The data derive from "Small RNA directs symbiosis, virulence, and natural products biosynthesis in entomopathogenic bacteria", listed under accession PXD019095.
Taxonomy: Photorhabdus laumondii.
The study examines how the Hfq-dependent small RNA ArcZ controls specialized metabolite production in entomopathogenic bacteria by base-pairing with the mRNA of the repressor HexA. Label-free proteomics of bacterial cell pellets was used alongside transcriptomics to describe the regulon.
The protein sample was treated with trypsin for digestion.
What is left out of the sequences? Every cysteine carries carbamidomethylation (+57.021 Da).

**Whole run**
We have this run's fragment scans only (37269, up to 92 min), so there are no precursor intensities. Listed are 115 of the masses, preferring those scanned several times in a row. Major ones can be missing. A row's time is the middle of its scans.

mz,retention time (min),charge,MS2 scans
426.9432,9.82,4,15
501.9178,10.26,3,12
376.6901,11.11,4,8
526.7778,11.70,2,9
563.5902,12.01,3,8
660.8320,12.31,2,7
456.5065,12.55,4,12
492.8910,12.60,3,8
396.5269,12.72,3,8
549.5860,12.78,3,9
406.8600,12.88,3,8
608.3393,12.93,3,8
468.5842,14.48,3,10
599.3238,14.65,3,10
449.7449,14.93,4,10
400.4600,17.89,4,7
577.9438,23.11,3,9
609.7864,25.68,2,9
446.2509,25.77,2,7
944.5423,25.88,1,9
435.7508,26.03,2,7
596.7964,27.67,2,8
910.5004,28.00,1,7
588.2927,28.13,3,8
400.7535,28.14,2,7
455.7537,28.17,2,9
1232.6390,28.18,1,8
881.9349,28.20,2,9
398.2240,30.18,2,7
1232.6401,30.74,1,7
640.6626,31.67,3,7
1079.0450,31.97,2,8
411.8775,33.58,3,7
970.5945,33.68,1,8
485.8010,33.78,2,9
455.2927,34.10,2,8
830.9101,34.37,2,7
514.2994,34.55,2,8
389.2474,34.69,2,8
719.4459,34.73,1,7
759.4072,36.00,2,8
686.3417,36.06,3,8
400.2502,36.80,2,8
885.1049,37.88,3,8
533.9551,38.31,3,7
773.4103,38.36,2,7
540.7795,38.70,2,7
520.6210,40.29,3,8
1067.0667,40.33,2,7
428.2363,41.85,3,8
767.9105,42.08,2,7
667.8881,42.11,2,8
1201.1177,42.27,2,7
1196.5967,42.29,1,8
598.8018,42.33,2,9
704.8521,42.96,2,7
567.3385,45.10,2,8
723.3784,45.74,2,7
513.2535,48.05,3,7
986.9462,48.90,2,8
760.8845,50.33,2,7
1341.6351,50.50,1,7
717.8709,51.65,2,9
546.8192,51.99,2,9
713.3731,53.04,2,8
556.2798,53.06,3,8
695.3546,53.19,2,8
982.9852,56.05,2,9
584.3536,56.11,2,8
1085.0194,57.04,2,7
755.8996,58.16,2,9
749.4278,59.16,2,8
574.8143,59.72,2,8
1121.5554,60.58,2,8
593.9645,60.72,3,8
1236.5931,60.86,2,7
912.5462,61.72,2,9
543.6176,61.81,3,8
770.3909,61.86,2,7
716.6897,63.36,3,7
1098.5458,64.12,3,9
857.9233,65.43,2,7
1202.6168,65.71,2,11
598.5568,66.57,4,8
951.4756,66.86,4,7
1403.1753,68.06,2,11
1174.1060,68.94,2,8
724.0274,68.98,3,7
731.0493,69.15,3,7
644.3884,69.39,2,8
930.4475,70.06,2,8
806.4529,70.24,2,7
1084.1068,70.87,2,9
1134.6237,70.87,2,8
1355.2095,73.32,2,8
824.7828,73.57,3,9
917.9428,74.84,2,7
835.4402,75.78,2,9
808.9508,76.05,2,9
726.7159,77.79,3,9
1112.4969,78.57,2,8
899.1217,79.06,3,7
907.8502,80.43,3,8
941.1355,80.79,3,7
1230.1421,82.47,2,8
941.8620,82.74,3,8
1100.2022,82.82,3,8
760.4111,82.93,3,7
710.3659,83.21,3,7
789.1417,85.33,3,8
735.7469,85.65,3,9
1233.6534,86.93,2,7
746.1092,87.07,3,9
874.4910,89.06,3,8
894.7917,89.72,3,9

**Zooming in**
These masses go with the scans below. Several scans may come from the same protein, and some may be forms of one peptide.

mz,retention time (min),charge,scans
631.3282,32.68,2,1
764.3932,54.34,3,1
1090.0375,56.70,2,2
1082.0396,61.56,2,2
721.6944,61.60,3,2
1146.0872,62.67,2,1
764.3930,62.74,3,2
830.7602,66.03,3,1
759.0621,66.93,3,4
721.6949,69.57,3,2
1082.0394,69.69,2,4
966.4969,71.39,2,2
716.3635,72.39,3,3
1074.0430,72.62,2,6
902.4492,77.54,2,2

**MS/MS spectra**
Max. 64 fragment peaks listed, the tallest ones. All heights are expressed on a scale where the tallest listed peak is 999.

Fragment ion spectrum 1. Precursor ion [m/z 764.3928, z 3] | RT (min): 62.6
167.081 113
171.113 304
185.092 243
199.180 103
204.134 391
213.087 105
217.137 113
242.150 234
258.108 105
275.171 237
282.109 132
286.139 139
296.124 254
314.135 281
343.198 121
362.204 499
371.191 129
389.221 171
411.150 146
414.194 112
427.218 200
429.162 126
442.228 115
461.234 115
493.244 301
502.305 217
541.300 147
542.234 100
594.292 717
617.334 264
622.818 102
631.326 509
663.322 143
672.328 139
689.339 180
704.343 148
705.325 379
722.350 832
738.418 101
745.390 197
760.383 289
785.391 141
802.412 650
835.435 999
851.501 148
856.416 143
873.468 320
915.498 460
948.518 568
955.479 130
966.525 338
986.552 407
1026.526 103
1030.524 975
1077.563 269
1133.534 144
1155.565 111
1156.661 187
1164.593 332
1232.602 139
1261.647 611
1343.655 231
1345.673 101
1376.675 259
Candidates:
#1 KM[Oxidation]ILDQGIDPSELLQTMSAGK	near certain
Peak labels: y(2) 204.134, y(3) 275.171, y(4) 362.204, y(5) 493.244, y(6) 594.292, y(7) 722.350, y(8) 835.435, y(9) 948.518, y(10) 1077.563, y(11) 1164.593, y(12) 1261.647, y(12)^2+ 631.326, y(13) 1376.675, b(3) 389.221, b(4) 502.305, b(5) 617.334, b(6) 745.390, b(7) 802.412, b(8) 915.498, b(9) 1030.524, b(12) 1343.655, b(12)^2+ 672.328, y(7)-18 704.343, y(7)-17 705.325, y(12)-17^2+ 622.818, b(7)-64 738.418, b(8)-64 851.501, b(9)-64 966.525, b(12)-18^2+ 663.322, internal PS-18 167.081, internal PS 185.092, internal DP 213.087, internal GID 286.139, internal PSE-18 296.124, internal PSE 314.135, internal LQT 343.198, internal LDQG 414.194, internal PSEL 427.218, internal DPSE 429.162
Probably mixed in: VAAEGIILAEVAADGK (2+, m/z 763.93): b(2) 171.113, b(3) 242.150, b(4) 371.191, y(5) 461.234, b(6) 541.300, y(7) 689.339, y(8) 760.383, y(9) 873.468, y(10) 986.552, y(12) 1156.661

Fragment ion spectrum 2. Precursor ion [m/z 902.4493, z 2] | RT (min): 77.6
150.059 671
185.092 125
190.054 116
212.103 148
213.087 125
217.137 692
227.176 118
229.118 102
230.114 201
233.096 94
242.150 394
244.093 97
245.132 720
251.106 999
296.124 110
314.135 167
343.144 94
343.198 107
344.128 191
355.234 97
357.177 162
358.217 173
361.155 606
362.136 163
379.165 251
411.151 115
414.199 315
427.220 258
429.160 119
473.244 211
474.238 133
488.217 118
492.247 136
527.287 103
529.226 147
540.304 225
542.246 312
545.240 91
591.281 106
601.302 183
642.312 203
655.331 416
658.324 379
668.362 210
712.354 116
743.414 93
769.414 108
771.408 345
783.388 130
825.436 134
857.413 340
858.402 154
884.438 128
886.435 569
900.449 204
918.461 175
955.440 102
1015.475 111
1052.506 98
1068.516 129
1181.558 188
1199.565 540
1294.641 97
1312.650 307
Candidates:
#1 MILDQGIDPSELLQTM	near certain
Peak labels: y(1) 150.059, y(2) 251.106, y(3) 379.165, y(4) 492.247, y(8) 918.461, b(2) 245.132, b(3) 358.217, b(4) 473.244, b(5) 601.302, b(6) 658.324, b(7) 771.408, b(8) 886.435, b(11) 1199.565, b(12) 1312.650, y(2)-18 233.096, y(3)-18 361.155, y(3)-17 362.136, y(4)-18 474.238, y(8)-18 900.449, y(9)-18 1015.475, b(10)-18 1052.506, b(11)-18 1181.558, b(12)-18 1294.641, a(2) 217.137, a(7) 743.414, internal PS 185.092, internal QT-18 212.103, internal DP 213.087, internal IL 227.176, internal LD 229.118, internal QT 230.114, internal LQ 242.150, internal DQ 244.093, internal PSE-18 296.124, internal PSE 314.135, internal LQT 343.198, internal LLQ 355.234, internal LDQ 357.177, internal LDQG 414.199, internal PSEL 427.220, internal DPSE 429.160, internal PSELL 540.304, internal PSELLQ 668.362

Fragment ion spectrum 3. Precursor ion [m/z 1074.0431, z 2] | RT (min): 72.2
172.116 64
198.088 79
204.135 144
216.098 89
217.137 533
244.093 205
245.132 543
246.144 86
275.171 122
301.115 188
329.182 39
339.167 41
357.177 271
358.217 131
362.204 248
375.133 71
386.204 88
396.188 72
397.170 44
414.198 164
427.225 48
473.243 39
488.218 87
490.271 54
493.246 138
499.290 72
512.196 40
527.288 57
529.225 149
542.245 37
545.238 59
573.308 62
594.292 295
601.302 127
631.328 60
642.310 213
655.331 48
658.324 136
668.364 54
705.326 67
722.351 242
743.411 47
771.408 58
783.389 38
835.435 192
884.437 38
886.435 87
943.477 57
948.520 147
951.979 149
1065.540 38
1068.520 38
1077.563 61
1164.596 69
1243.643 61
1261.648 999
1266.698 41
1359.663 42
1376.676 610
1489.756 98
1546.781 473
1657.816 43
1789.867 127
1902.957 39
Against scan 2, the neutral mass is about 343.19 Da heavier. Shared peaks include that scan's b(2), b(3), b(4), b(5), b(6), b(7) and b(8). Shifted by that mass: scan 2's y(1) to 493.246 (y(5) here), y(2) to 594.292 (y(6) here), y(3) to 722.351 (y(7) here), y(4) to 835.435 (y(8) here), y(8) to 1261.648 (y(12) here).
Candidates:
#1 MILDQGIDPSELLQTMSAGK	near certain
Peak labels: y(2) 204.135, y(3) 275.171, y(4) 362.204, y(5) 493.246, y(6) 594.292, y(7) 722.351, y(8) 835.435, y(9) 948.520, y(10) 1077.563, y(11) 1164.596, y(12) 1261.648, y(12)^2+ 631.328, y(13) 1376.676, y(14) 1489.756, y(15) 1546.781, y(17) 1789.867, y(18) 1902.957, y(18)^2+ 951.979, b(2) 245.132, b(3) 358.217, b(4) 473.243, b(5) 601.302, b(6) 658.324, b(7) 771.408, b(8) 886.435, y(7)-17 705.326, y(12)-18 1243.643, y(16)-17 1657.816, a(2) 217.137, a(5) 573.308, a(7) 743.411, internal SAG-18 198.088, internal SAG 216.098, internal DQ 244.093, internal DQG 301.115, internal LDQ 357.177, internal LDQG 414.198, internal PSEL 427.225, internal PSELLQ 668.364

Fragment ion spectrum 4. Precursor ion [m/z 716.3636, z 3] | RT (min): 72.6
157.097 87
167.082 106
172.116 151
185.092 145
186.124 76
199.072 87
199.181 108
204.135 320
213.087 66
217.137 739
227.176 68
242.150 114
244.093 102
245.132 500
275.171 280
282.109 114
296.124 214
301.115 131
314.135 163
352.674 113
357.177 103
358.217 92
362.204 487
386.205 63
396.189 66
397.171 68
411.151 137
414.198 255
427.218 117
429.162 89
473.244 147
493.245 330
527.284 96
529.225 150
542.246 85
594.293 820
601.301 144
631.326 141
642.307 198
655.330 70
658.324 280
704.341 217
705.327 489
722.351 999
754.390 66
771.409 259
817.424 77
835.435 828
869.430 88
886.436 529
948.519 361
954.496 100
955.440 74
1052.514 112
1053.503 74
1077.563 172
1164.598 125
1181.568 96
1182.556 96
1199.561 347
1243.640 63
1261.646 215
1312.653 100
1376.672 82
The same neutral mass as scan 3, in a different charge state and at about the same time. The peaks in common include that scan's y(7), y(8), y(9), y(10), y(11), y(12), y(12)^2+ and y(13).
Candidates:
#1 MILDQGIDPSELLQTMSAGK	near certain
Peak labels: y(2) 204.135, y(3) 275.171, y(4) 362.204, y(5) 493.245, y(6) 594.293, y(7) 722.351, y(8) 835.435, y(9) 948.519, y(10) 1077.563, y(11) 1164.598, y(12) 1261.646, y(12)^2+ 631.326, y(13) 1376.672, b(2) 245.132, b(3) 358.217, b(4) 473.244, b(5) 601.301, b(6) 658.324, b(7) 771.409, b(8) 886.436, b(11) 1199.561, b(12) 1312.653, y(2)-18 186.124, y(7)-18 704.341, y(7)-17 705.327, y(7)-18^2+ 352.674, y(8)-18 817.424, y(12)-18 1243.640, b(10)-18 1052.514, b(10)-17 1053.503, a(2) 217.137, internal PS-28 157.097, internal PS-18 167.082, internal PS 185.092, internal IL-28 199.181, internal DP 213.087, internal IL 227.176, internal LQ 242.150, internal DQ 244.093, internal PSE-18 296.124, internal DQG 301.115, internal PSE 314.135, internal LDQ 357.177, internal LDQG 414.198, internal PSEL 427.218, internal DPSE 429.162

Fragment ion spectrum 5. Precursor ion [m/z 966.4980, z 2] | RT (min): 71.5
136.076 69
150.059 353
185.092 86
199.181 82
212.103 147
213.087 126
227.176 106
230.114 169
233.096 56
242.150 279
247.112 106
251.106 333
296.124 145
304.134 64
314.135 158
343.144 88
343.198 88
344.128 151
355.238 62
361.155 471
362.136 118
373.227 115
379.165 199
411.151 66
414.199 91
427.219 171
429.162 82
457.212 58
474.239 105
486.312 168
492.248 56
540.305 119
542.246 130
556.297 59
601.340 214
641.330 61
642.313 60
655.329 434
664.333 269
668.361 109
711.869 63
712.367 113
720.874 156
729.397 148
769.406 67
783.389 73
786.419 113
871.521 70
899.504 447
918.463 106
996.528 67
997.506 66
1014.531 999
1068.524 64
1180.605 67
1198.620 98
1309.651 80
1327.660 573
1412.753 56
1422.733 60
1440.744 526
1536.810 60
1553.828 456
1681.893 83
Relative to scan 2, the neutral mass is about 128.10 Da heavier. Shared peaks include scan 2's y(1), y(2), y(3), y(4) and y(8). Moved by the same mass: scan 2's b(2) to 373.227 (b(3) here), b(3) to 486.312 (b(4) here), b(4) to 601.340 (b(5) here), b(5) to 729.397 (b(6) here), b(6) to 786.419 (b(7) here).
Candidates:
#1 KMILDQGIDPSELLQTM	near certain
Peak labels: y(1) 150.059, y(2) 251.106, y(3) 379.165, y(4) 492.248, y(8) 918.463, b(3) 373.227, b(4) 486.312, b(5) 601.340, b(6) 729.397, b(7) 786.419, b(8) 899.504, b(9) 1014.531, b(10)^2+ 556.297, b(11) 1198.620, b(12) 1327.660, b(12)^2+ 664.333, b(13) 1440.744, b(13)^2+ 720.874, b(14) 1553.828, b(15) 1681.893, y(2)-18 233.096, y(3)-18 361.155, y(3)-17 362.136, y(4)-18 474.239, b(6)-17 712.367, b(9)-18 996.528, b(9)-17 997.506, b(11)-18 1180.605, b(12)-18 1309.651, b(12)-18^2+ 655.329, b(13)-18 1422.733, b(13)-18^2+ 711.869, b(14)-17 1536.810, a(8) 871.521, a(13) 1412.753, internal PS 185.092, internal IL-28 199.181, internal QT-18 212.103, internal DP 213.087, internal IL 227.176, internal QT 230.114, internal LQ 242.150, internal PSE-18 296.124, internal PSE 314.135, internal LQT 343.198, internal LLQ 355.238, internal LDQG 414.199, internal PSEL 427.219, internal DPSE 429.162, internal PSELL 540.305, internal PSELLQ 668.361

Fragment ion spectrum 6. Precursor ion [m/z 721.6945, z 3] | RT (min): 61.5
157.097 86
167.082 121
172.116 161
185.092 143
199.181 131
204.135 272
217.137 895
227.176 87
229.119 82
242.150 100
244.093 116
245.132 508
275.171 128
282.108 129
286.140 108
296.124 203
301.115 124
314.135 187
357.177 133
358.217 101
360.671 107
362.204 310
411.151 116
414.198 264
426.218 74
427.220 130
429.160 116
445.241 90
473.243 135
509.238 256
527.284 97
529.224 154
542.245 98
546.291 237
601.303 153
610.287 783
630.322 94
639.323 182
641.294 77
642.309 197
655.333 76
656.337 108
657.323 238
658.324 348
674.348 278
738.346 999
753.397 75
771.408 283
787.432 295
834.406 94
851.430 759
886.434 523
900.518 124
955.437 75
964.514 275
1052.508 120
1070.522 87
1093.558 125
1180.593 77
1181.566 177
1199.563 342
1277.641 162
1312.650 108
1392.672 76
Compared with scan 3, this peptide measures about 15.99 Da heavier. Shared peaks include that scan's b(4), b(5), b(6), b(7), b(8), y(2), y(3) and y(4). Shifted by that mass: scan 3's y(5) to 509.238, y(6) to 610.287, y(7) to 738.346, y(8) to 851.430, y(9) to 964.514.
Candidates:
#1 MILDQGIDPSELLQTM[Oxidation]SAGK	near certain
Peak labels: y(2) 204.135, y(3) 275.171, y(4) 362.204, y(5) 509.238, y(6) 610.287, y(7) 738.346, y(8) 851.430, y(8)^2+ 426.218, y(9) 964.514, y(10) 1093.558, y(11) 1180.593, y(12) 1277.641, y(12)^2+ 639.323, y(13) 1392.672, b(2) 245.132, b(3) 358.217, b(4) 473.243, b(5) 601.303, b(6) 658.324, b(7) 771.408, b(8) 886.434, b(10) 1070.522, b(11) 1199.563, b(12) 1312.650, y(5)-64 445.241, y(6)-64 546.291, y(7)-64 674.348, y(7)-18^2+ 360.671, y(8)-64 787.432, y(8)-17 834.406, y(9)-64 900.518, y(12)-18^2+ 630.322, b(6)-17 641.294, b(10)-18 1052.508, a(2) 217.137, internal PS-28 157.097, internal PS-18 167.082, internal PS 185.092, internal IL-28 199.181, internal IL 227.176, internal LD 229.119, internal LQ 242.150, internal DQ 244.093, internal GID 286.140, internal PSE-18 296.124, internal DQG 301.115, internal PSE 314.135, internal LDQ 357.177, internal LDQG 414.198, internal PSEL 427.220, internal DPSE 429.160

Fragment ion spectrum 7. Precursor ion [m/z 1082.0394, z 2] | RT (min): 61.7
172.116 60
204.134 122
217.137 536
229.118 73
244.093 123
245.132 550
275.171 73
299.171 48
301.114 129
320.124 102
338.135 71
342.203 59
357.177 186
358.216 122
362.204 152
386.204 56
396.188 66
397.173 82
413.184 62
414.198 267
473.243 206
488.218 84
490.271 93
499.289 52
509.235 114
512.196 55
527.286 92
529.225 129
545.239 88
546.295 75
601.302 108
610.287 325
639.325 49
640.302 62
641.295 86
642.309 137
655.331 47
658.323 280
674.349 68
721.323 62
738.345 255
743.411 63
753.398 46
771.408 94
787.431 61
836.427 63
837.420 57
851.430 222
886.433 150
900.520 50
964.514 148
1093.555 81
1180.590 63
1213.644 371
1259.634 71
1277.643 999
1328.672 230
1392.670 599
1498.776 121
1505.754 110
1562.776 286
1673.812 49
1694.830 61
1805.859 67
The same neutral mass as scan 6, at another charge and at about the same time. Shared peaks include that scan's y(7), y(8), y(9), y(10), y(11), y(12), y(12)^2+ and y(13).
Candidates:
#1 MILDQGIDPSELLQTM[Oxidation]SAGK	near certain
Peak labels: y(2) 204.134, y(3) 275.171, y(4) 362.204, y(5) 509.235, y(6) 610.287, y(7) 738.345, y(8) 851.430, y(9) 964.514, y(10) 1093.555, y(11) 1180.590, y(12) 1277.643, y(12)^2+ 639.325, y(13) 1392.670, y(14) 1505.754, y(15) 1562.776, y(17) 1805.859, b(2) 245.132, b(3) 358.216, b(4) 473.243, b(5) 601.302, b(6) 658.323, b(7) 771.408, b(8) 886.433, y(6)-64 546.295, y(7)-64 674.349, y(7)-17 721.323, y(8)-64 787.431, y(9)-64 900.520, y(12)-64 1213.644, y(12)-18 1259.634, y(13)-64 1328.672, y(15)-64 1498.776, y(16)-17 1673.812, b(6)-17 641.295, a(2) 217.137, a(7) 743.411, internal LD 229.118, internal DQ 244.093, internal QGI 299.171, internal DQG 301.114, internal ILD 342.203, internal LDQ 357.177, internal LDQG 414.198

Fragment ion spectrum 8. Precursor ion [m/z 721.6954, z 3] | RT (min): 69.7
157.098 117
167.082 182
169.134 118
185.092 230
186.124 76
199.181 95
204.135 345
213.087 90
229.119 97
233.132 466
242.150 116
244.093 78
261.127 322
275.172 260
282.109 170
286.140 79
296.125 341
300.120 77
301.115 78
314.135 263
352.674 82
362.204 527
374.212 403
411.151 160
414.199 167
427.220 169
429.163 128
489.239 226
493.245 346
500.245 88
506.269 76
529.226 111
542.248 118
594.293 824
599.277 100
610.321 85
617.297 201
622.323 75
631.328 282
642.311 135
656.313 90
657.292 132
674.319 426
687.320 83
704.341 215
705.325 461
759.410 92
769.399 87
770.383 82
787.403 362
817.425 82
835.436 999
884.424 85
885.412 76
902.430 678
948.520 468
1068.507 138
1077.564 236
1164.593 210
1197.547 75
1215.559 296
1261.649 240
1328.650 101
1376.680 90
The same neutral mass as scan 7, at another charge, but 8 min later. A modification may sit on another residue here, which would move the fragments between the two sites. Recurring here: that scan's y(2), y(3) and y(4).
Candidates:
#1 M[Oxidation]ILDQGIDPSELLQTMSAGK	near certain
Peak labels: y(2) 204.135, y(3) 275.172, y(4) 362.204, y(5) 493.245, y(6) 594.293, y(8) 835.436, y(9) 948.520, y(10) 1077.564, y(11) 1164.593, y(12) 1261.649, y(12)^2+ 631.328, y(13) 1376.680, b(2) 261.127, b(3) 374.212, b(4) 489.239, b(5) 617.297, b(6) 674.319, b(7) 787.403, b(8) 902.430, b(11) 1215.559, b(12) 1328.650, y(2)-18 186.124, y(7)-18 704.341, y(7)-17 705.325, y(7)-18^2+ 352.674, y(8)-18 817.425, y(12)-18^2+ 622.323, b(6)-64 610.321, b(6)-18 656.313, b(6)-17 657.292, b(7)-18 769.399, b(7)-17 770.383, b(8)-18 884.424, b(8)-17 885.412, b(10)-18 1068.507, b(11)-18 1197.547, a(2) 233.132, a(7) 759.410, internal PS-28 157.098, internal PS-18 167.082, internal PS 185.092, internal DP 213.087, internal LD 229.119, internal LQ 242.150, internal DQ 244.093, internal DPS-18 282.109, internal GID 286.140, internal PSE-18 296.125, internal DPS 300.120, internal DQG 301.115, internal PSE 314.135, internal LDQG 414.199, internal PSEL 427.220, internal DPSE 429.163

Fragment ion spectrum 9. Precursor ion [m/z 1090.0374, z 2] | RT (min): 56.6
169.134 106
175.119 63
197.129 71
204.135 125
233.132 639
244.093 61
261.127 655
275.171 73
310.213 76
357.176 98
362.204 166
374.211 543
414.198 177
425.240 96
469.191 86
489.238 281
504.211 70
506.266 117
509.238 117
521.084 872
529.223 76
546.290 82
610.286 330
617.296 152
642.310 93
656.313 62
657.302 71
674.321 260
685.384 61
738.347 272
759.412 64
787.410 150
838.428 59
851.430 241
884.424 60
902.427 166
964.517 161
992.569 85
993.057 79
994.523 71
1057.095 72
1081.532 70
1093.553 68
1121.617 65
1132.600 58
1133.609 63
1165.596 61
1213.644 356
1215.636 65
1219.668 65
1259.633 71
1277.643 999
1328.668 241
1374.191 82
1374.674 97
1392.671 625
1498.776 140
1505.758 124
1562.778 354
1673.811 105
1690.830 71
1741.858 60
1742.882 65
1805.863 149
Relative to scan 8, the neutral mass is about 16.00 Da heavier. Shared peaks include that scan's b(4), b(5), b(6), b(7), b(8), y(2), y(3) and y(4). Moved by the same mass: that scan's y(5) to 509.238, y(6) to 610.286, y(8) to 851.430, y(9) to 964.517, y(10) to 1093.553.
Candidates:
#1 M[Oxidation]ILDQGIDPSELLQTM[Oxidation]SAGK	near certain
Peak labels: y(2) 204.135, y(3) 275.171, y(4) 362.204, y(5) 509.238, y(6) 610.286, y(7) 738.347, y(8) 851.430, y(9) 964.517, y(10) 1093.553, y(12) 1277.643, y(13) 1392.671, y(14) 1505.758, y(15) 1562.778, y(16) 1690.830, y(17) 1805.863, b(2) 261.127, b(3) 374.211, b(4) 489.238, b(5) 617.296, b(6) 674.321, b(7) 787.410, b(8) 902.427, y(6)-64 546.290, y(12)-64 1213.644, y(12)-18 1259.633, y(13)-64 1328.668, y(13)-18 1374.674, y(15)-64 1498.776, y(16)-17 1673.811, y(17)-64 1741.858, b(2)-64 197.129, b(3)-64 310.213, b(4)-64 425.240, b(6)-18 656.313, b(8)-64 838.428, b(8)-18 884.424, a(2) 233.132, a(7) 759.412, precursor-17^2+ 1081.532, internal DQ 244.093, internal LDQ 357.176, internal LDQG 414.198, y(17)-64 M+1 1742.882

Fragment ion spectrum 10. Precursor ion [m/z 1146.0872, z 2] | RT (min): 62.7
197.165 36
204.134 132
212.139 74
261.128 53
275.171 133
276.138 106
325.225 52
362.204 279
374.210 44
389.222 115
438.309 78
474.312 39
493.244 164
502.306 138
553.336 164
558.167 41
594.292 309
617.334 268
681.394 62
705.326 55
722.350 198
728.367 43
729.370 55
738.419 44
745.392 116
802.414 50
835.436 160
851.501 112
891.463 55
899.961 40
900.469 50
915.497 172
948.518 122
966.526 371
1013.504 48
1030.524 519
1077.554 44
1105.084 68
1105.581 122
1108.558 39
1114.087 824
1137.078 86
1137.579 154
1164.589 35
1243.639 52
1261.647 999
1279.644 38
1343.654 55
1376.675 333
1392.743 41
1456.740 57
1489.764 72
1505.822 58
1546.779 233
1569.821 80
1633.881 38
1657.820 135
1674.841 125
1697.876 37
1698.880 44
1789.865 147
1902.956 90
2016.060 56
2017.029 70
The same neutral mass as scan 1, at another charge and at about the same time. The peaks in common include scan 1's y(6), y(7), y(8), y(9), y(10), y(11), y(12) and y(13).
Candidates:
#1 KM[Oxidation]ILDQGIDPSELLQTMSAGK	near certain
Peak labels: y(2) 204.134, y(3) 275.171, y(4) 362.204, y(5) 493.244, y(6) 594.292, y(7) 722.350, y(8) 835.436, y(9) 948.518, y(10) 1077.554, y(11) 1164.589, y(12) 1261.647, y(13) 1376.675, y(14) 1489.764, y(15) 1546.779, y(16) 1674.841, y(17) 1789.865, y(18) 1902.956, b(2) 276.138, b(3) 389.222, b(4) 502.306, b(5) 617.334, b(6) 745.392, b(7) 802.414, b(8) 915.497, b(9) 1030.524, b(12) 1343.654, b(13) 1456.740, b(14) 1569.821, b(15) 1697.876, b(16)^2+ 899.961, y(7)-17 705.326, y(12)-18 1243.639, y(16)-17 1657.820, b(2)-64 212.139, b(3)-64 325.225, b(4)-64 438.309, b(5)-64 553.336, b(6)-64 681.394, b(6)-17 728.367, b(7)-64 738.419, b(8)-64 851.501, b(9)-64 966.526, b(9)-17 1013.504, b(12)-64 1279.644, b(13)-64 1392.743, b(14)-64 1505.822, b(15)-64 1633.881, a(4) 474.312, precursor-64^2+ 1114.087, precursor-18^2+ 1137.078, precursor-17^2+ 1137.579, internal M[Oxidation]I 261.128, internal M[Oxidation]IL 374.210, b(16)^2+ M+1 900.469, b(15) M+1 1698.880

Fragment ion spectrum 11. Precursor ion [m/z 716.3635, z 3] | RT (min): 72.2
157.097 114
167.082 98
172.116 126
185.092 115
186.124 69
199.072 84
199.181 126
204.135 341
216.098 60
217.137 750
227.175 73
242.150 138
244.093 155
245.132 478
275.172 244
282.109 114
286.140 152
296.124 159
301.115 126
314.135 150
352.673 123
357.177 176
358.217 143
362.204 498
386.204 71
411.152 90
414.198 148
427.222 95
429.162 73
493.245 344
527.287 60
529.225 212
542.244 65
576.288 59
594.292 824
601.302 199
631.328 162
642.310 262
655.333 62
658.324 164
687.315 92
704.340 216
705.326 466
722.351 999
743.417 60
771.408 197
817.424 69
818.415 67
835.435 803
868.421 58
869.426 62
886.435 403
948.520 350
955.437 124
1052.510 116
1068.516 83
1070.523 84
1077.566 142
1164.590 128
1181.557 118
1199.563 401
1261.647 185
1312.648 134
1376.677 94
Same precursor as scan 4 and at about the same time. Recurring here: scan 4's y(7), y(8), y(9), y(10), y(11), y(12), y(12)^2+ and y(13).
Candidates:
#1 MILDQGIDPSELLQTMSAGK	near certain
Peak labels: y(2) 204.135, y(3) 275.172, y(4) 362.204, y(5) 493.245, y(6) 594.292, y(7) 722.351, y(8) 835.435, y(9) 948.520, y(10) 1077.566, y(11) 1164.590, y(12) 1261.647, y(12)^2+ 631.328, y(13) 1376.677, b(2) 245.132, b(3) 358.217, b(5) 601.302, b(6) 658.324, b(7) 771.408, b(8) 886.435, b(10) 1070.523, b(11) 1199.563, b(12) 1312.648, y(2)-18 186.124, y(6)-18 576.288, y(7)-18 704.340, y(7)-17 705.326, y(7)-18^2+ 352.673, y(8)-18 817.424, y(8)-17 818.415, b(8)-18 868.421, b(10)-18 1052.510, b(11)-18 1181.557, a(2) 217.137, a(7) 743.417, internal PS-28 157.097, internal PS-18 167.082, internal PS 185.092, internal IL-28 199.181, internal SAG 216.098, internal IL 227.175, internal LQ 242.150, internal DQ 244.093, internal GID 286.140, internal PSE-18 296.124, internal DQG 301.115, internal PSE 314.135, internal LDQ 357.177, internal LDQG 414.198, internal PSEL 427.222, internal DPSE 429.162, b(8)-18 M+1 869.426

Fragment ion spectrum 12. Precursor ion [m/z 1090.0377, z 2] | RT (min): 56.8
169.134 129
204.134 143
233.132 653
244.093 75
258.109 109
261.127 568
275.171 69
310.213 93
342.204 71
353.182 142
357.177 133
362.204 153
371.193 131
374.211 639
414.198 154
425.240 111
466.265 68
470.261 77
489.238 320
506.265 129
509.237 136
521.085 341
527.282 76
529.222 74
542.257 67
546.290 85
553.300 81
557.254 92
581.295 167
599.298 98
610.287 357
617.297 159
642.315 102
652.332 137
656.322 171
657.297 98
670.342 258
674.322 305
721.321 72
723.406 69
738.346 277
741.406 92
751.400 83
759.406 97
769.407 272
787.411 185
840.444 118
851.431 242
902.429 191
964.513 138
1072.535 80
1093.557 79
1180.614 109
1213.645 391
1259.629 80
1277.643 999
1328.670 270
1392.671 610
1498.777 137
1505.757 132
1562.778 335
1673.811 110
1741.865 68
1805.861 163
The same precursor as scan 9 and at about the same time. Recurring here: that scan's y(8), y(9), y(10), y(12), y(13), y(14), y(15) and y(17).
Candidates:
#1 M[Oxidation]ILDQGIDPSELLQTM[Oxidation]SAGK	near certain
Peak labels: y(2) 204.134, y(3) 275.171, y(4) 362.204, y(5) 509.237, y(6) 610.287, y(7) 738.346, y(8) 851.431, y(9) 964.513, y(10) 1093.557, y(12) 1277.643, y(13) 1392.671, y(14) 1505.757, y(15) 1562.778, y(17) 1805.861, b(2) 261.127, b(3) 374.211, b(4) 489.238, b(5) 617.297, b(6) 674.322, b(8) 902.429, y(6)-64 546.290, y(7)-17 721.321, y(12)-64 1213.645, y(12)-18 1259.629, y(13)-64 1328.670, y(15)-64 1498.777, y(16)-17 1673.811, y(17)-64 1741.865, b(3)-64 310.213, b(4)-64 425.240, b(5)-64 553.300, b(6)-17 657.297, b(7)-64 723.406, a(2) 233.132, internal DQ 244.093, internal ILD 342.204, internal LDQ 357.177, internal LDQG 414.198, internal ILDQ 470.261

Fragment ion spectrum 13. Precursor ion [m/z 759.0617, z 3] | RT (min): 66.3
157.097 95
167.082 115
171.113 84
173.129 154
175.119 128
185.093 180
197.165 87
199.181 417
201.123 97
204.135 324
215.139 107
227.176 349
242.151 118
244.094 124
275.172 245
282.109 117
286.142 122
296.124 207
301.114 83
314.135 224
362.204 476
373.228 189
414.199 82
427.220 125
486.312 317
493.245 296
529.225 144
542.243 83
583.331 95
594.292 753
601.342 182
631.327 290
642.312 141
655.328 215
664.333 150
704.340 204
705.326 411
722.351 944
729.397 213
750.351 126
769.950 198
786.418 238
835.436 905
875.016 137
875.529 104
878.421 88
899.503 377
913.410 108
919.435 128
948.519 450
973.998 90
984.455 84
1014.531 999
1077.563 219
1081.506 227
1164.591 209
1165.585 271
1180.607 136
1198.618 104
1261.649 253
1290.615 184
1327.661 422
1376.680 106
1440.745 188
Against scan 1, the neutral mass is about 15.99 Da lighter. Shared peaks include that scan's y(7), y(8), y(9), y(10), y(11), y(12), y(12)^2+ and y(13). Moved by the same mass: scan 1's b(3) to 373.228, b(4) to 486.312, b(5) to 601.342, b(6) to 729.397, b(7) to 786.418.
Candidates:
#1 KMILDQGIDPSELLQTMSAGK	near certain
Peak labels: y(2) 204.135, y(3) 275.172, y(4) 362.204, y(5) 493.245, y(6) 594.292, y(7) 722.351, y(8) 835.436, y(9) 948.519, y(10) 1077.563, y(11) 1164.591, y(12) 1261.649, y(12)^2+ 631.327, y(13) 1376.680, b(3) 373.228, b(4) 486.312, b(5) 601.342, b(6) 729.397, b(7) 786.418, b(8) 899.503, b(9) 1014.531, b(11) 1198.618, b(12) 1327.661, b(12)^2+ 664.333, b(13) 1440.745, y(7)-18 704.340, y(7)-17 705.326, b(5)-18 583.331, b(11)-18 1180.607, b(12)-18^2+ 655.328, internal PS-28 157.097, internal PS-18 167.082, internal GI 171.113, internal PS 185.093, internal IL-28 199.181, internal IL 227.176, internal LQ 242.151, internal DQ 244.094, internal GID 286.142, internal PSE-18 296.124, internal DQG 301.114, internal PSE 314.135, internal LDQG 414.199, internal PSEL 427.220, y(11) M+1 1165.585

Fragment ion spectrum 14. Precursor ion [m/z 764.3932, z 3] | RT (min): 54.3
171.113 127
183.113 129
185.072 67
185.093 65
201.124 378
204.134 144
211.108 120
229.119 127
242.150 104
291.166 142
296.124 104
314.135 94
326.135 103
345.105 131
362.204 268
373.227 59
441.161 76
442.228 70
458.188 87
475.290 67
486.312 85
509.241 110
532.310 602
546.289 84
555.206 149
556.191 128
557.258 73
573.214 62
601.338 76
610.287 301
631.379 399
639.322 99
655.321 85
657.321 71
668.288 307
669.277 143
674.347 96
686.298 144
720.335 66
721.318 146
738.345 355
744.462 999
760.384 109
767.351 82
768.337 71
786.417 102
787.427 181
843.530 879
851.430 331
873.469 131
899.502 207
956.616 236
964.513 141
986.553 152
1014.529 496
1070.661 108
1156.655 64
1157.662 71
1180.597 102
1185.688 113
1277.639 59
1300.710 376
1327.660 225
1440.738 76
Against scan 13, this peptide measures about 15.99 Da heavier. Recurring here: scan 13's b(5), b(7), b(8), b(9), b(12), b(13), y(2) and y(4). Moved by the same mass: that scan's y(5) to 509.241, y(6) to 610.287, y(7) to 738.345, y(8) to 851.430, y(9) to 964.513.
Candidates:
#1 KMILDQGIDPSELLQTM[Oxidation]SAGK	near certain
Peak labels: y(2) 204.134, y(4) 362.204, y(5) 509.241, y(6) 610.287, y(7) 738.345, y(8) 851.430, y(9) 964.513, y(11) 1180.597, y(12) 1277.639, y(12)^2+ 639.322, b(3) 373.227, b(4) 486.312, b(5) 601.338, b(7) 786.417, b(8) 899.502, b(9) 1014.529, b(12) 1327.660, b(13) 1440.738, y(6)-64 546.289, y(7)-64 674.347, y(7)-18 720.335, y(7)-17 721.318, y(8)-64 787.427, b(12)-18^2+ 655.321, internal PSE-18 296.124, internal PSE 314.135
Probably mixed in: EVDDNLVLVGLAGSK (2+, m/z 764.91): b(2) 229.119, y(3) 291.166, y(5) 475.290, y(6) 532.310, b(5) 573.214, y(7) 631.379, b(6) 686.298, y(8) 744.462, y(9) 843.530, y(10) 956.616, y(11) 1070.661, y(12) 1185.688, y(13) 1300.710

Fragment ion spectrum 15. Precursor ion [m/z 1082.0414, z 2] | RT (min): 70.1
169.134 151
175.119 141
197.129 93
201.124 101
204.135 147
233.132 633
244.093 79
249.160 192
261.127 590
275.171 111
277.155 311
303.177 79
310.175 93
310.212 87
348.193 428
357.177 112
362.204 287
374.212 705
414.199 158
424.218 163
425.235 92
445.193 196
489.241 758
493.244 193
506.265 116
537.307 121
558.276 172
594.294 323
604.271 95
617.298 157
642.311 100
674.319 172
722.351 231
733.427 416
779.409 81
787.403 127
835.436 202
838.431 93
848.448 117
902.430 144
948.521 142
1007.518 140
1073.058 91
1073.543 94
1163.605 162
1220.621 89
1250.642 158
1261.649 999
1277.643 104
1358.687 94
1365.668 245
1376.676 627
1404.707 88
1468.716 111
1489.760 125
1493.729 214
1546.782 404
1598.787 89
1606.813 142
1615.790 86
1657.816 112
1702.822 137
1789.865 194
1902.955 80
Same neutral mass as scan 8, in a different charge state and at about the same time. Recurring here: that scan's y(3), y(4), y(5), y(6), y(8), y(9), y(12) and y(13).
Candidates:
#1 M[Oxidation]ILDQGIDPSELLQTMSAGK	near certain
Peak labels: y(2) 204.135, y(3) 275.171, y(4) 362.204, y(5) 493.244, y(6) 594.294, y(7) 722.351, y(8) 835.436, y(9) 948.521, y(12) 1261.649, y(13) 1376.676, y(14) 1489.760, y(15) 1546.782, y(17) 1789.865, y(18) 1902.955, b(2) 261.127, b(3) 374.212, b(4) 489.241, b(5) 617.298, b(6) 674.319, b(7) 787.403, b(8) 902.430, y(16)-17 1657.816, b(2)-64 197.129, b(3)-64 310.212, b(4)-64 425.235, b(8)-64 838.431, a(2) 233.132, internal DQ 244.093, internal LDQ 357.177, internal LDQG 414.199

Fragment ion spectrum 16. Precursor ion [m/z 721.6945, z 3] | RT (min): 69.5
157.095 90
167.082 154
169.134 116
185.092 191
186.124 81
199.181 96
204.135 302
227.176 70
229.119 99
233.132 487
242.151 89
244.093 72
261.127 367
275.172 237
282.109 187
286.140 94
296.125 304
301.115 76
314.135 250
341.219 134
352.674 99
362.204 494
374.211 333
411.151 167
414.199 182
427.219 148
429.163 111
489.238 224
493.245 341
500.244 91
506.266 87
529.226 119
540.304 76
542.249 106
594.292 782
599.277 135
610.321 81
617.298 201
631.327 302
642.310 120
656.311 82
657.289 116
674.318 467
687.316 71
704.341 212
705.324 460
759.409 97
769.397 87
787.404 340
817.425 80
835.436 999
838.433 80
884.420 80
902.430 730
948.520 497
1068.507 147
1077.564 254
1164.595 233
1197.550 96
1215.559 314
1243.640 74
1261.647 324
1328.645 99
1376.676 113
Same precursor as scan 6, but 8 min later. A modification may sit on another residue here, which would move the fragments between the two sites. Shared peaks include scan 6's y(2), y(3) and y(4).
Candidates:
#1 M[Oxidation]ILDQGIDPSELLQTMSAGK	near certain
Peak labels: y(2) 204.135, y(3) 275.172, y(4) 362.204, y(5) 493.245, y(6) 594.292, y(8) 835.436, y(9) 948.520, y(10) 1077.564, y(11) 1164.595, y(12) 1261.647, y(12)^2+ 631.327, y(13) 1376.676, b(2) 261.127, b(3) 374.211, b(4) 489.238, b(5) 617.298, b(6) 674.318, b(7) 787.404, b(8) 902.430, b(11) 1215.559, b(12) 1328.645, y(2)-18 186.124, y(7)-18 704.341, y(7)-17 705.324, y(7)-18^2+ 352.674, y(8)-18 817.425, y(12)-18 1243.640, b(6)-64 610.321, b(6)-18 656.311, b(6)-17 657.289, b(7)-18 769.397, b(8)-64 838.433, b(8)-18 884.420, b(10)-18 1068.507, b(11)-18 1197.550, a(2) 233.132, a(7) 759.409, internal PS-28 157.095, internal PS-18 167.082, internal PS 185.092, internal IL-28 199.181, internal IL 227.176, internal LD 229.119, internal LQ 242.151, internal DQ 244.093, internal GID 286.140, internal PSE-18 296.125, internal DQG 301.115, internal PSE 314.135, internal LDQG 414.199, internal PSEL 427.219, internal DPSE 429.163, internal PSELL 540.304

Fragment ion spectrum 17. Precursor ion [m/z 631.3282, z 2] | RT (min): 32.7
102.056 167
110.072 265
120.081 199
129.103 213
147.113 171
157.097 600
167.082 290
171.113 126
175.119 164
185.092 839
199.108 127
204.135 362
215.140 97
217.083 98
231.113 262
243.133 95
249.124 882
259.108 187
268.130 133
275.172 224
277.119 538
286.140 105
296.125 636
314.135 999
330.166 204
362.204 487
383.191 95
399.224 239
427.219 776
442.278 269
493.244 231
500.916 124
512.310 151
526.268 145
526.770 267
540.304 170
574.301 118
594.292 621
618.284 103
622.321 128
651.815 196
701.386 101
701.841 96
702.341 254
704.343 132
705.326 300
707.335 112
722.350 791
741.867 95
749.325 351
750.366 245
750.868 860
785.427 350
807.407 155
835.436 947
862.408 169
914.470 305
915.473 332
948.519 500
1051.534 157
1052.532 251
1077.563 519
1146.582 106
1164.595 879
Compared with scan 11, this peptide measures about 885.43 Da lighter. Shared peaks include scan 11's y(4), y(5), y(6), y(7), y(8), y(9), y(10) and y(11). Shifted by that mass: scan 11's b(10) to 185.092 (b(2) here), b(11) to 314.135 (b(3) here), b(12) to 427.219 (b(4) here).
Candidates:
#1 PSELLQTMSAGK	near certain
Peak labels: y(1) 147.113, y(2) 204.135, y(3) 275.172, y(4) 362.204, y(5) 493.244, y(6) 594.292, y(7) 722.350, y(8) 835.436, y(9) 948.519, y(10) 1077.563, y(11) 1164.595, b(2) 185.092, b(3) 314.135, b(4) 427.219, b(5) 540.304, y(1)-18 129.103, y(7)-18 704.343, y(7)-17 705.326, y(11)-18 1146.582, b(2)-18 167.082, b(3)-18 296.125, a(2) 157.097, a(3) 286.140, a(4) 399.224, a(5) 512.310, precursor-18^2+ 622.321, internal EL-28 215.140, internal SE 217.083, internal EL 243.133, internal SEL 330.166, Imm-E 102.056

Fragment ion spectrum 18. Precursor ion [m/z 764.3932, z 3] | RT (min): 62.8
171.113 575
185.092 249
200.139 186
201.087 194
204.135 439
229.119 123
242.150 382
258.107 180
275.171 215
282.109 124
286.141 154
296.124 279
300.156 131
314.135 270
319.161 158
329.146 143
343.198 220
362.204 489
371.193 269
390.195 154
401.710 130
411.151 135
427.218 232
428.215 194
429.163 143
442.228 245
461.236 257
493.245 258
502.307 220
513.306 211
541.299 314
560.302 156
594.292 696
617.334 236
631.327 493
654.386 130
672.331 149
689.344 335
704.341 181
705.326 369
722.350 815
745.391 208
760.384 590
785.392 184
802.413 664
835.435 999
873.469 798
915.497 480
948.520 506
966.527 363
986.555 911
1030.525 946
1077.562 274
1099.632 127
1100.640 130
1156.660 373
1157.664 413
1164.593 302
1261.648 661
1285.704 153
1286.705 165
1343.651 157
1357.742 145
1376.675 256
The same precursor as scan 1 and at about the same time. The peaks in common include scan 1's y(7), y(8), y(9), y(10), y(11), y(12), y(12)^2+ and y(13).
Candidates:
#1 KM[Oxidation]ILDQGIDPSELLQTMSAGK	near certain
Peak labels: y(2) 204.135, y(3) 275.171, y(4) 362.204, y(5) 493.245, y(6) 594.292, y(7) 722.350, y(8) 835.435, y(9) 948.520, y(10) 1077.562, y(11) 1164.593, y(12) 1261.648, y(12)^2+ 631.327, y(13) 1376.675, b(4) 502.307, b(5) 617.334, b(6) 745.391, b(7) 802.413, b(7)^2+ 401.710, b(8) 915.497, b(9) 1030.525, b(12) 1343.651, b(12)^2+ 672.331, y(7)-18 704.341, y(7)-17 705.326, b(9)-64 966.527, internal PS 185.092, internal LD 229.119, internal GID 286.141, internal PSE-18 296.124, internal PSE 314.135, internal LQT 343.198, internal PSEL 427.218, internal DPSE 429.163
Probably mixed in: VAAEGIILAEVAADGK (2+, m/z 763.93): b(2) 171.113, b(3) 242.150, y(3) 319.161, b(4) 371.193, y(4) 390.195, b(5) 428.215, y(5) 461.236, b(6) 541.299, y(6) 560.302, b(7) 654.386, y(7) 689.344, y(8) 760.384, y(9) 873.469, y(10) 986.555, y(11) 1099.632, y(12) 1156.660, y(13) 1285.704

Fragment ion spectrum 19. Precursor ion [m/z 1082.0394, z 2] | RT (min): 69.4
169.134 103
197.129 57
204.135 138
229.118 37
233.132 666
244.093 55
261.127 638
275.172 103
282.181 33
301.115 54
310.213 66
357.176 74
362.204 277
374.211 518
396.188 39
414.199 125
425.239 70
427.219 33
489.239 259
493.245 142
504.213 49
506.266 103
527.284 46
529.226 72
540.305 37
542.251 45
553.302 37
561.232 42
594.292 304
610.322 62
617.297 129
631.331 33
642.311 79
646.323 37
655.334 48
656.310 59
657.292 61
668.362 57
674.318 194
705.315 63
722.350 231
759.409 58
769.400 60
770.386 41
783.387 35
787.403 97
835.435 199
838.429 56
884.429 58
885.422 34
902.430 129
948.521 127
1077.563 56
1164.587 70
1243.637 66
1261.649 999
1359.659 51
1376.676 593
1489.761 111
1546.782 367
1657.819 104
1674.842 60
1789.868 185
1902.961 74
The same precursor as scan 7, but 8 min later. A modification may sit on another residue here, which would move the fragments between the two sites. The peaks in common include scan 7's y(2), y(3) and y(4).
Candidates:
#1 M[Oxidation]ILDQGIDPSELLQTMSAGK	near certain
Peak labels: y(2) 204.135, y(3) 275.172, y(4) 362.204, y(5) 493.245, y(6) 594.292, y(7) 722.350, y(8) 835.435, y(9) 948.521, y(10) 1077.563, y(11) 1164.587, y(12) 1261.649, y(12)^2+ 631.331, y(13) 1376.676, y(14) 1489.761, y(15) 1546.782, y(16) 1674.842, y(17) 1789.868, y(18) 1902.961, b(2) 261.127, b(3) 374.211, b(4) 489.239, b(5) 617.297, b(6) 674.318, b(7) 787.403, b(8) 902.430, y(12)-18 1243.637, y(13)-17 1359.659, y(16)-17 1657.819, b(2)-64 197.129, b(3)-64 310.213, b(4)-64 425.239, b(5)-64 553.302, b(6)-64 610.322, b(6)-18 656.310, b(6)-17 657.292, b(8)-64 838.429, a(2) 233.132, a(6) 646.323, a(7) 759.409, internal LD 229.118, internal DQ 244.093, internal DQG 301.115, internal LDQ 357.176, internal LDQG 414.199, internal PSEL 427.219, internal PSELL 540.305, internal PSELLQ 668.362

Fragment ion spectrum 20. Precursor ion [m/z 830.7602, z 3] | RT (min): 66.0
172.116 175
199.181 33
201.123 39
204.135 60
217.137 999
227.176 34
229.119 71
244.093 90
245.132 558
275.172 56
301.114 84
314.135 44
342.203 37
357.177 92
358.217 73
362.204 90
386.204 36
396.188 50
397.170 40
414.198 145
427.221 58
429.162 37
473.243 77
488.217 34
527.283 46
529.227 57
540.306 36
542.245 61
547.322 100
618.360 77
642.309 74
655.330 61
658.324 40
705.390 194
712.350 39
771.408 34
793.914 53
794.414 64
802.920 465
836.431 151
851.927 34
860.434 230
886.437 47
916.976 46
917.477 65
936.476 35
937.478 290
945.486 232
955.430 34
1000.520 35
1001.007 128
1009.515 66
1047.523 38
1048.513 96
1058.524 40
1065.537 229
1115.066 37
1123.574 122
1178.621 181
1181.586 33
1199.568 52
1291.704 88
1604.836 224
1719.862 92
Compared with scan 3, this peptide measures about 343.19 Da heavier. Shared peaks include that scan's b(3), b(4), b(6), b(7), b(8), y(2), y(3) and y(4). Moved by the same mass: that scan's y(5) to 836.431 (y(9) here), y(6) to 937.478 (y(10) here), y(7) to 1065.537 (y(11) here), y(8) to 1178.621 (y(12) here), y(9) to 1291.704 (y(13) here).
Candidates:
#1 MILDQGIDPSELLQTMSAGKSAGK	near certain
Peak labels: y(2) 204.135, y(3) 275.172, y(4) 362.204, y(6) 547.322, y(7) 618.360, y(8) 705.390, y(9) 836.431, y(10) 937.478, y(11) 1065.537, y(12) 1178.621, y(13) 1291.704, y(16) 1604.836, y(16)^2+ 802.920, y(17) 1719.862, y(17)^2+ 860.434, y(18)^2+ 916.976, y(19)^2+ 945.486, y(20)^2+ 1009.515, y(22)^2+ 1123.574, b(2) 245.132, b(3) 358.217, b(4) 473.243, b(6) 658.324, b(7) 771.408, b(8) 886.437, b(11) 1199.568, y(11)-18 1047.523, y(11)-17 1048.513, y(16)-18^2+ 793.914, y(16)-17^2+ 794.414, y(17)-17^2+ 851.927, y(19)-18^2+ 936.476, y(20)-18^2+ 1000.520, y(20)-17^2+ 1001.007, y(21)-17^2+ 1058.524, y(22)-17^2+ 1115.066, a(2) 217.137, internal IL-28 199.181, internal LD-28 201.123, internal IL 227.176, internal LD 229.119, internal DQ 244.093, internal DQG 301.114, internal PSE 314.135, internal ILD 342.203, internal LDQ 357.177, internal LDQG 414.198, internal PSEL 427.221, internal DPSE 429.162, internal PSELL 540.306, y(18)^2+ M+1 917.477

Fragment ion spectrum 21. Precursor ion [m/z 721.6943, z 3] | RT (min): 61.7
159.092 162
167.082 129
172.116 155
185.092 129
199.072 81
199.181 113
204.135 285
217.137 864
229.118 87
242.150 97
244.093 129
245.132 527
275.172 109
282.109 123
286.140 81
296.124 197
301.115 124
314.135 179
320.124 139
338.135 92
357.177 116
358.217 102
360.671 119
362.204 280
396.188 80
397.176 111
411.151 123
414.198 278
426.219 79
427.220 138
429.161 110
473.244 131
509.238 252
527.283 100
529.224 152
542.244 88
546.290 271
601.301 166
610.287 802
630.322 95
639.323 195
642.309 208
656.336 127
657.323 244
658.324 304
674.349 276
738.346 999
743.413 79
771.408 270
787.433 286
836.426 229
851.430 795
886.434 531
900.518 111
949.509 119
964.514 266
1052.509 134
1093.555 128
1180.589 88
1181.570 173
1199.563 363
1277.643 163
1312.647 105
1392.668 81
Same precursor as scan 6 and at about the same time. Recurring here: scan 6's y(8), y(8)^2+, y(9), y(10), y(11), y(12), y(12)^2+ and y(13).
Candidates:
#1 MILDQGIDPSELLQTM[Oxidation]SAGK	near certain
Peak labels: y(2) 204.135, y(3) 275.172, y(4) 362.204, y(5) 509.238, y(6) 610.287, y(7) 738.346, y(8) 851.430, y(8)^2+ 426.219, y(9) 964.514, y(10) 1093.555, y(11) 1180.589, y(12) 1277.643, y(12)^2+ 639.323, y(13) 1392.668, b(2) 245.132, b(3) 358.217, b(4) 473.244, b(5) 601.301, b(6) 658.324, b(7) 771.408, b(8) 886.434, b(11) 1199.563, b(12) 1312.647, y(6)-64 546.290, y(7)-64 674.349, y(7)-18^2+ 360.671, y(8)-64 787.433, y(9)-64 900.518, y(12)-18^2+ 630.322, b(10)-18 1052.509, a(2) 217.137, a(7) 743.413, internal PS-18 167.082, internal PS 185.092, internal LD 229.118, internal LQ 242.150, internal DQ 244.093, internal GID 286.140, internal PSE-18 296.124, internal DQG 301.115, internal PSE 314.135, internal LDQ 357.177, internal LDQG 414.198, internal PSEL 427.220, internal DPSE 429.161

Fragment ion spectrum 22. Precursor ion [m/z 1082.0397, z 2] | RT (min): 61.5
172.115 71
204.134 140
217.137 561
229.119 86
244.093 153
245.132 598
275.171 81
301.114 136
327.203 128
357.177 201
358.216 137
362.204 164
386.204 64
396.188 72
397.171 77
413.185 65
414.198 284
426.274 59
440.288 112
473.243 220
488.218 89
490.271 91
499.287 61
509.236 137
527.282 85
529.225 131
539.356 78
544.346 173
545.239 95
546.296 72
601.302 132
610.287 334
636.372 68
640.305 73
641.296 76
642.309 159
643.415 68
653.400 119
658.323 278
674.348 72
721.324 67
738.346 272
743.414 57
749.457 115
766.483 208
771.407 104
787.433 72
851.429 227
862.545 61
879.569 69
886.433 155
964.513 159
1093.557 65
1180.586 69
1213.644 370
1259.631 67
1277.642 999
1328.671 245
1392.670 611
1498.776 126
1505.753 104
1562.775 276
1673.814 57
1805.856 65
Same neutral mass as scan 8, at another charge, but 8 min earlier. A modification may sit on another residue here, which would move the fragments between the two sites. Shared peaks include that scan's y(2), y(3) and y(4).
Candidates:
#1 MILDQGIDPSELLQTM[Oxidation]SAGK	near certain
Peak labels: y(2) 204.134, y(3) 275.171, y(4) 362.204, y(5) 509.236, y(6) 610.287, y(7) 738.346, y(8) 851.429, y(9) 964.513, y(10) 1093.557, y(11) 1180.586, y(12) 1277.642, y(13) 1392.670, y(14) 1505.753, y(15) 1562.775, y(17) 1805.856, b(2) 245.132, b(3) 358.216, b(4) 473.243, b(5) 601.302, b(6) 658.323, b(7) 771.407, b(8) 886.433, y(6)-64 546.296, y(7)-64 674.348, y(7)-17 721.324, y(8)-64 787.433, y(12)-64 1213.644, y(12)-18 1259.631, y(13)-64 1328.671, y(15)-64 1498.776, y(16)-17 1673.814, b(6)-17 641.296, a(2) 217.137, a(7) 743.414, internal LD 229.119, internal DQ 244.093, internal DQG 301.114, internal LDQ 357.177, internal LDQG 414.198

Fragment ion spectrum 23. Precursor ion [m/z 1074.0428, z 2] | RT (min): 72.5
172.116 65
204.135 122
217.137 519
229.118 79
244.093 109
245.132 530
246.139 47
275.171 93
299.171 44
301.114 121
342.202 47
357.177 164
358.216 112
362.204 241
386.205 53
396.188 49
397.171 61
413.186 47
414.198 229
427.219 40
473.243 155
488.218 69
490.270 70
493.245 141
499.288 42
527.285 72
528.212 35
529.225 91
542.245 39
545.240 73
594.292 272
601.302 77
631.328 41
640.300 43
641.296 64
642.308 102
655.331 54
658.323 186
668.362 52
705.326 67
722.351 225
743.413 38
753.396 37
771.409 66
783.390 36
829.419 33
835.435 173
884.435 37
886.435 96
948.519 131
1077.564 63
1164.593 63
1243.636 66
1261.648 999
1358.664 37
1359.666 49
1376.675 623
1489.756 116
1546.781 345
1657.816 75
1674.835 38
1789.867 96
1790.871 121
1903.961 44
The same precursor as scan 3 and at about the same time. The peaks in common include that scan's y(10), y(11), y(12), y(12)^2+, y(13), y(14), y(15) and y(17).
Candidates:
#1 MILDQGIDPSELLQTMSAGK	near certain
Peak labels: y(2) 204.135, y(3) 275.171, y(4) 362.204, y(5) 493.245, y(6) 594.292, y(7) 722.351, y(8) 835.435, y(9) 948.519, y(10) 1077.564, y(11) 1164.593, y(12) 1261.648, y(12)^2+ 631.328, y(13) 1376.675, y(14) 1489.756, y(15) 1546.781, y(16) 1674.835, y(17) 1789.867, b(2) 245.132, b(3) 358.216, b(4) 473.243, b(5) 601.302, b(6) 658.323, b(7) 771.409, b(8) 886.435, y(7)-17 705.326, y(12)-18 1243.636, y(13)-18 1358.664, y(16)-17 1657.816, b(6)-17 641.296, b(7)-18 753.396, a(2) 217.137, a(7) 743.413, internal LD 229.118, internal DQ 244.093, internal QGI 299.171, internal DQG 301.114, internal ILD 342.202, internal LDQ 357.177, internal LDQG 414.198, internal PSEL 427.219, internal PSELLQ 668.362, b(2) M+1 246.139, y(13)-18 M+1 1359.666, y(17) M+1 1790.871

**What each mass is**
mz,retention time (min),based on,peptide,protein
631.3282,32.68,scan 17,PSELLQTMSAGK,DNA-binding protein (A0A6L9JMI1)
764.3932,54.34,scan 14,KMILDQGIDPSELLQTM[Oxidation]SAGK,DNA-binding protein (A0A6L9JMI1)
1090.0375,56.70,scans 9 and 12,M[Oxidation]ILDQGIDPSELLQTM[Oxidation]SAGK,DNA-binding protein (A0A6L9JMI1)
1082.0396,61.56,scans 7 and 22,MILDQGIDPSELLQTM[Oxidation]SAGK,DNA-binding protein (A0A6L9JMI1)
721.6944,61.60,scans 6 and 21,MILDQGIDPSELLQTM[Oxidation]SAGK,DNA-binding protein (A0A6L9JMI1)
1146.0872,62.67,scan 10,KM[Oxidation]ILDQGIDPSELLQTMSAGK,DNA-binding protein (A0A6L9JMI1)
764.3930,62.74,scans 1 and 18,KM[Oxidation]ILDQGIDPSELLQTMSAGK,DNA-binding protein (A0A6L9JMI1)
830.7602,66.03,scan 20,MILDQGIDPSELLQTMSAGKSAGK,DNA-binding protein (A0A6L9JMI1)
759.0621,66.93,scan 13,KMILDQGIDPSELLQTMSAGK,DNA-binding protein (A0A6L9JMI1)
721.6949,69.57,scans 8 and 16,M[Oxidation]ILDQGIDPSELLQTMSAGK,DNA-binding protein (A0A6L9JMI1)
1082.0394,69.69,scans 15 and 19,M[Oxidation]ILDQGIDPSELLQTMSAGK,DNA-binding protein (A0A6L9JMI1)
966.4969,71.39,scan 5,KMILDQGIDPSELLQTM,DNA-binding protein (A0A6L9JMI1)
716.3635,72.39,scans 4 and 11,MILDQGIDPSELLQTMSAGK,DNA-binding protein (A0A6L9JMI1)
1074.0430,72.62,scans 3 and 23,MILDQGIDPSELLQTMSAGK,DNA-binding protein (A0A6L9JMI1)
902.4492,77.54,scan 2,MILDQGIDPSELLQTM,DNA-binding protein (A0A6L9JMI1)

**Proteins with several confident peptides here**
- Scans 1, 2, 3, 4, 5, 6, 7, 8, 9, 10, 11, 12, 13, 14, 15, 16, 17, 18, 19, 20, 21, 22 and 23: 6 peptides of DNA-binding protein (GPY51_17440, A0A6L9JMI1). These scans cover residues 62-86 of its 134 residues.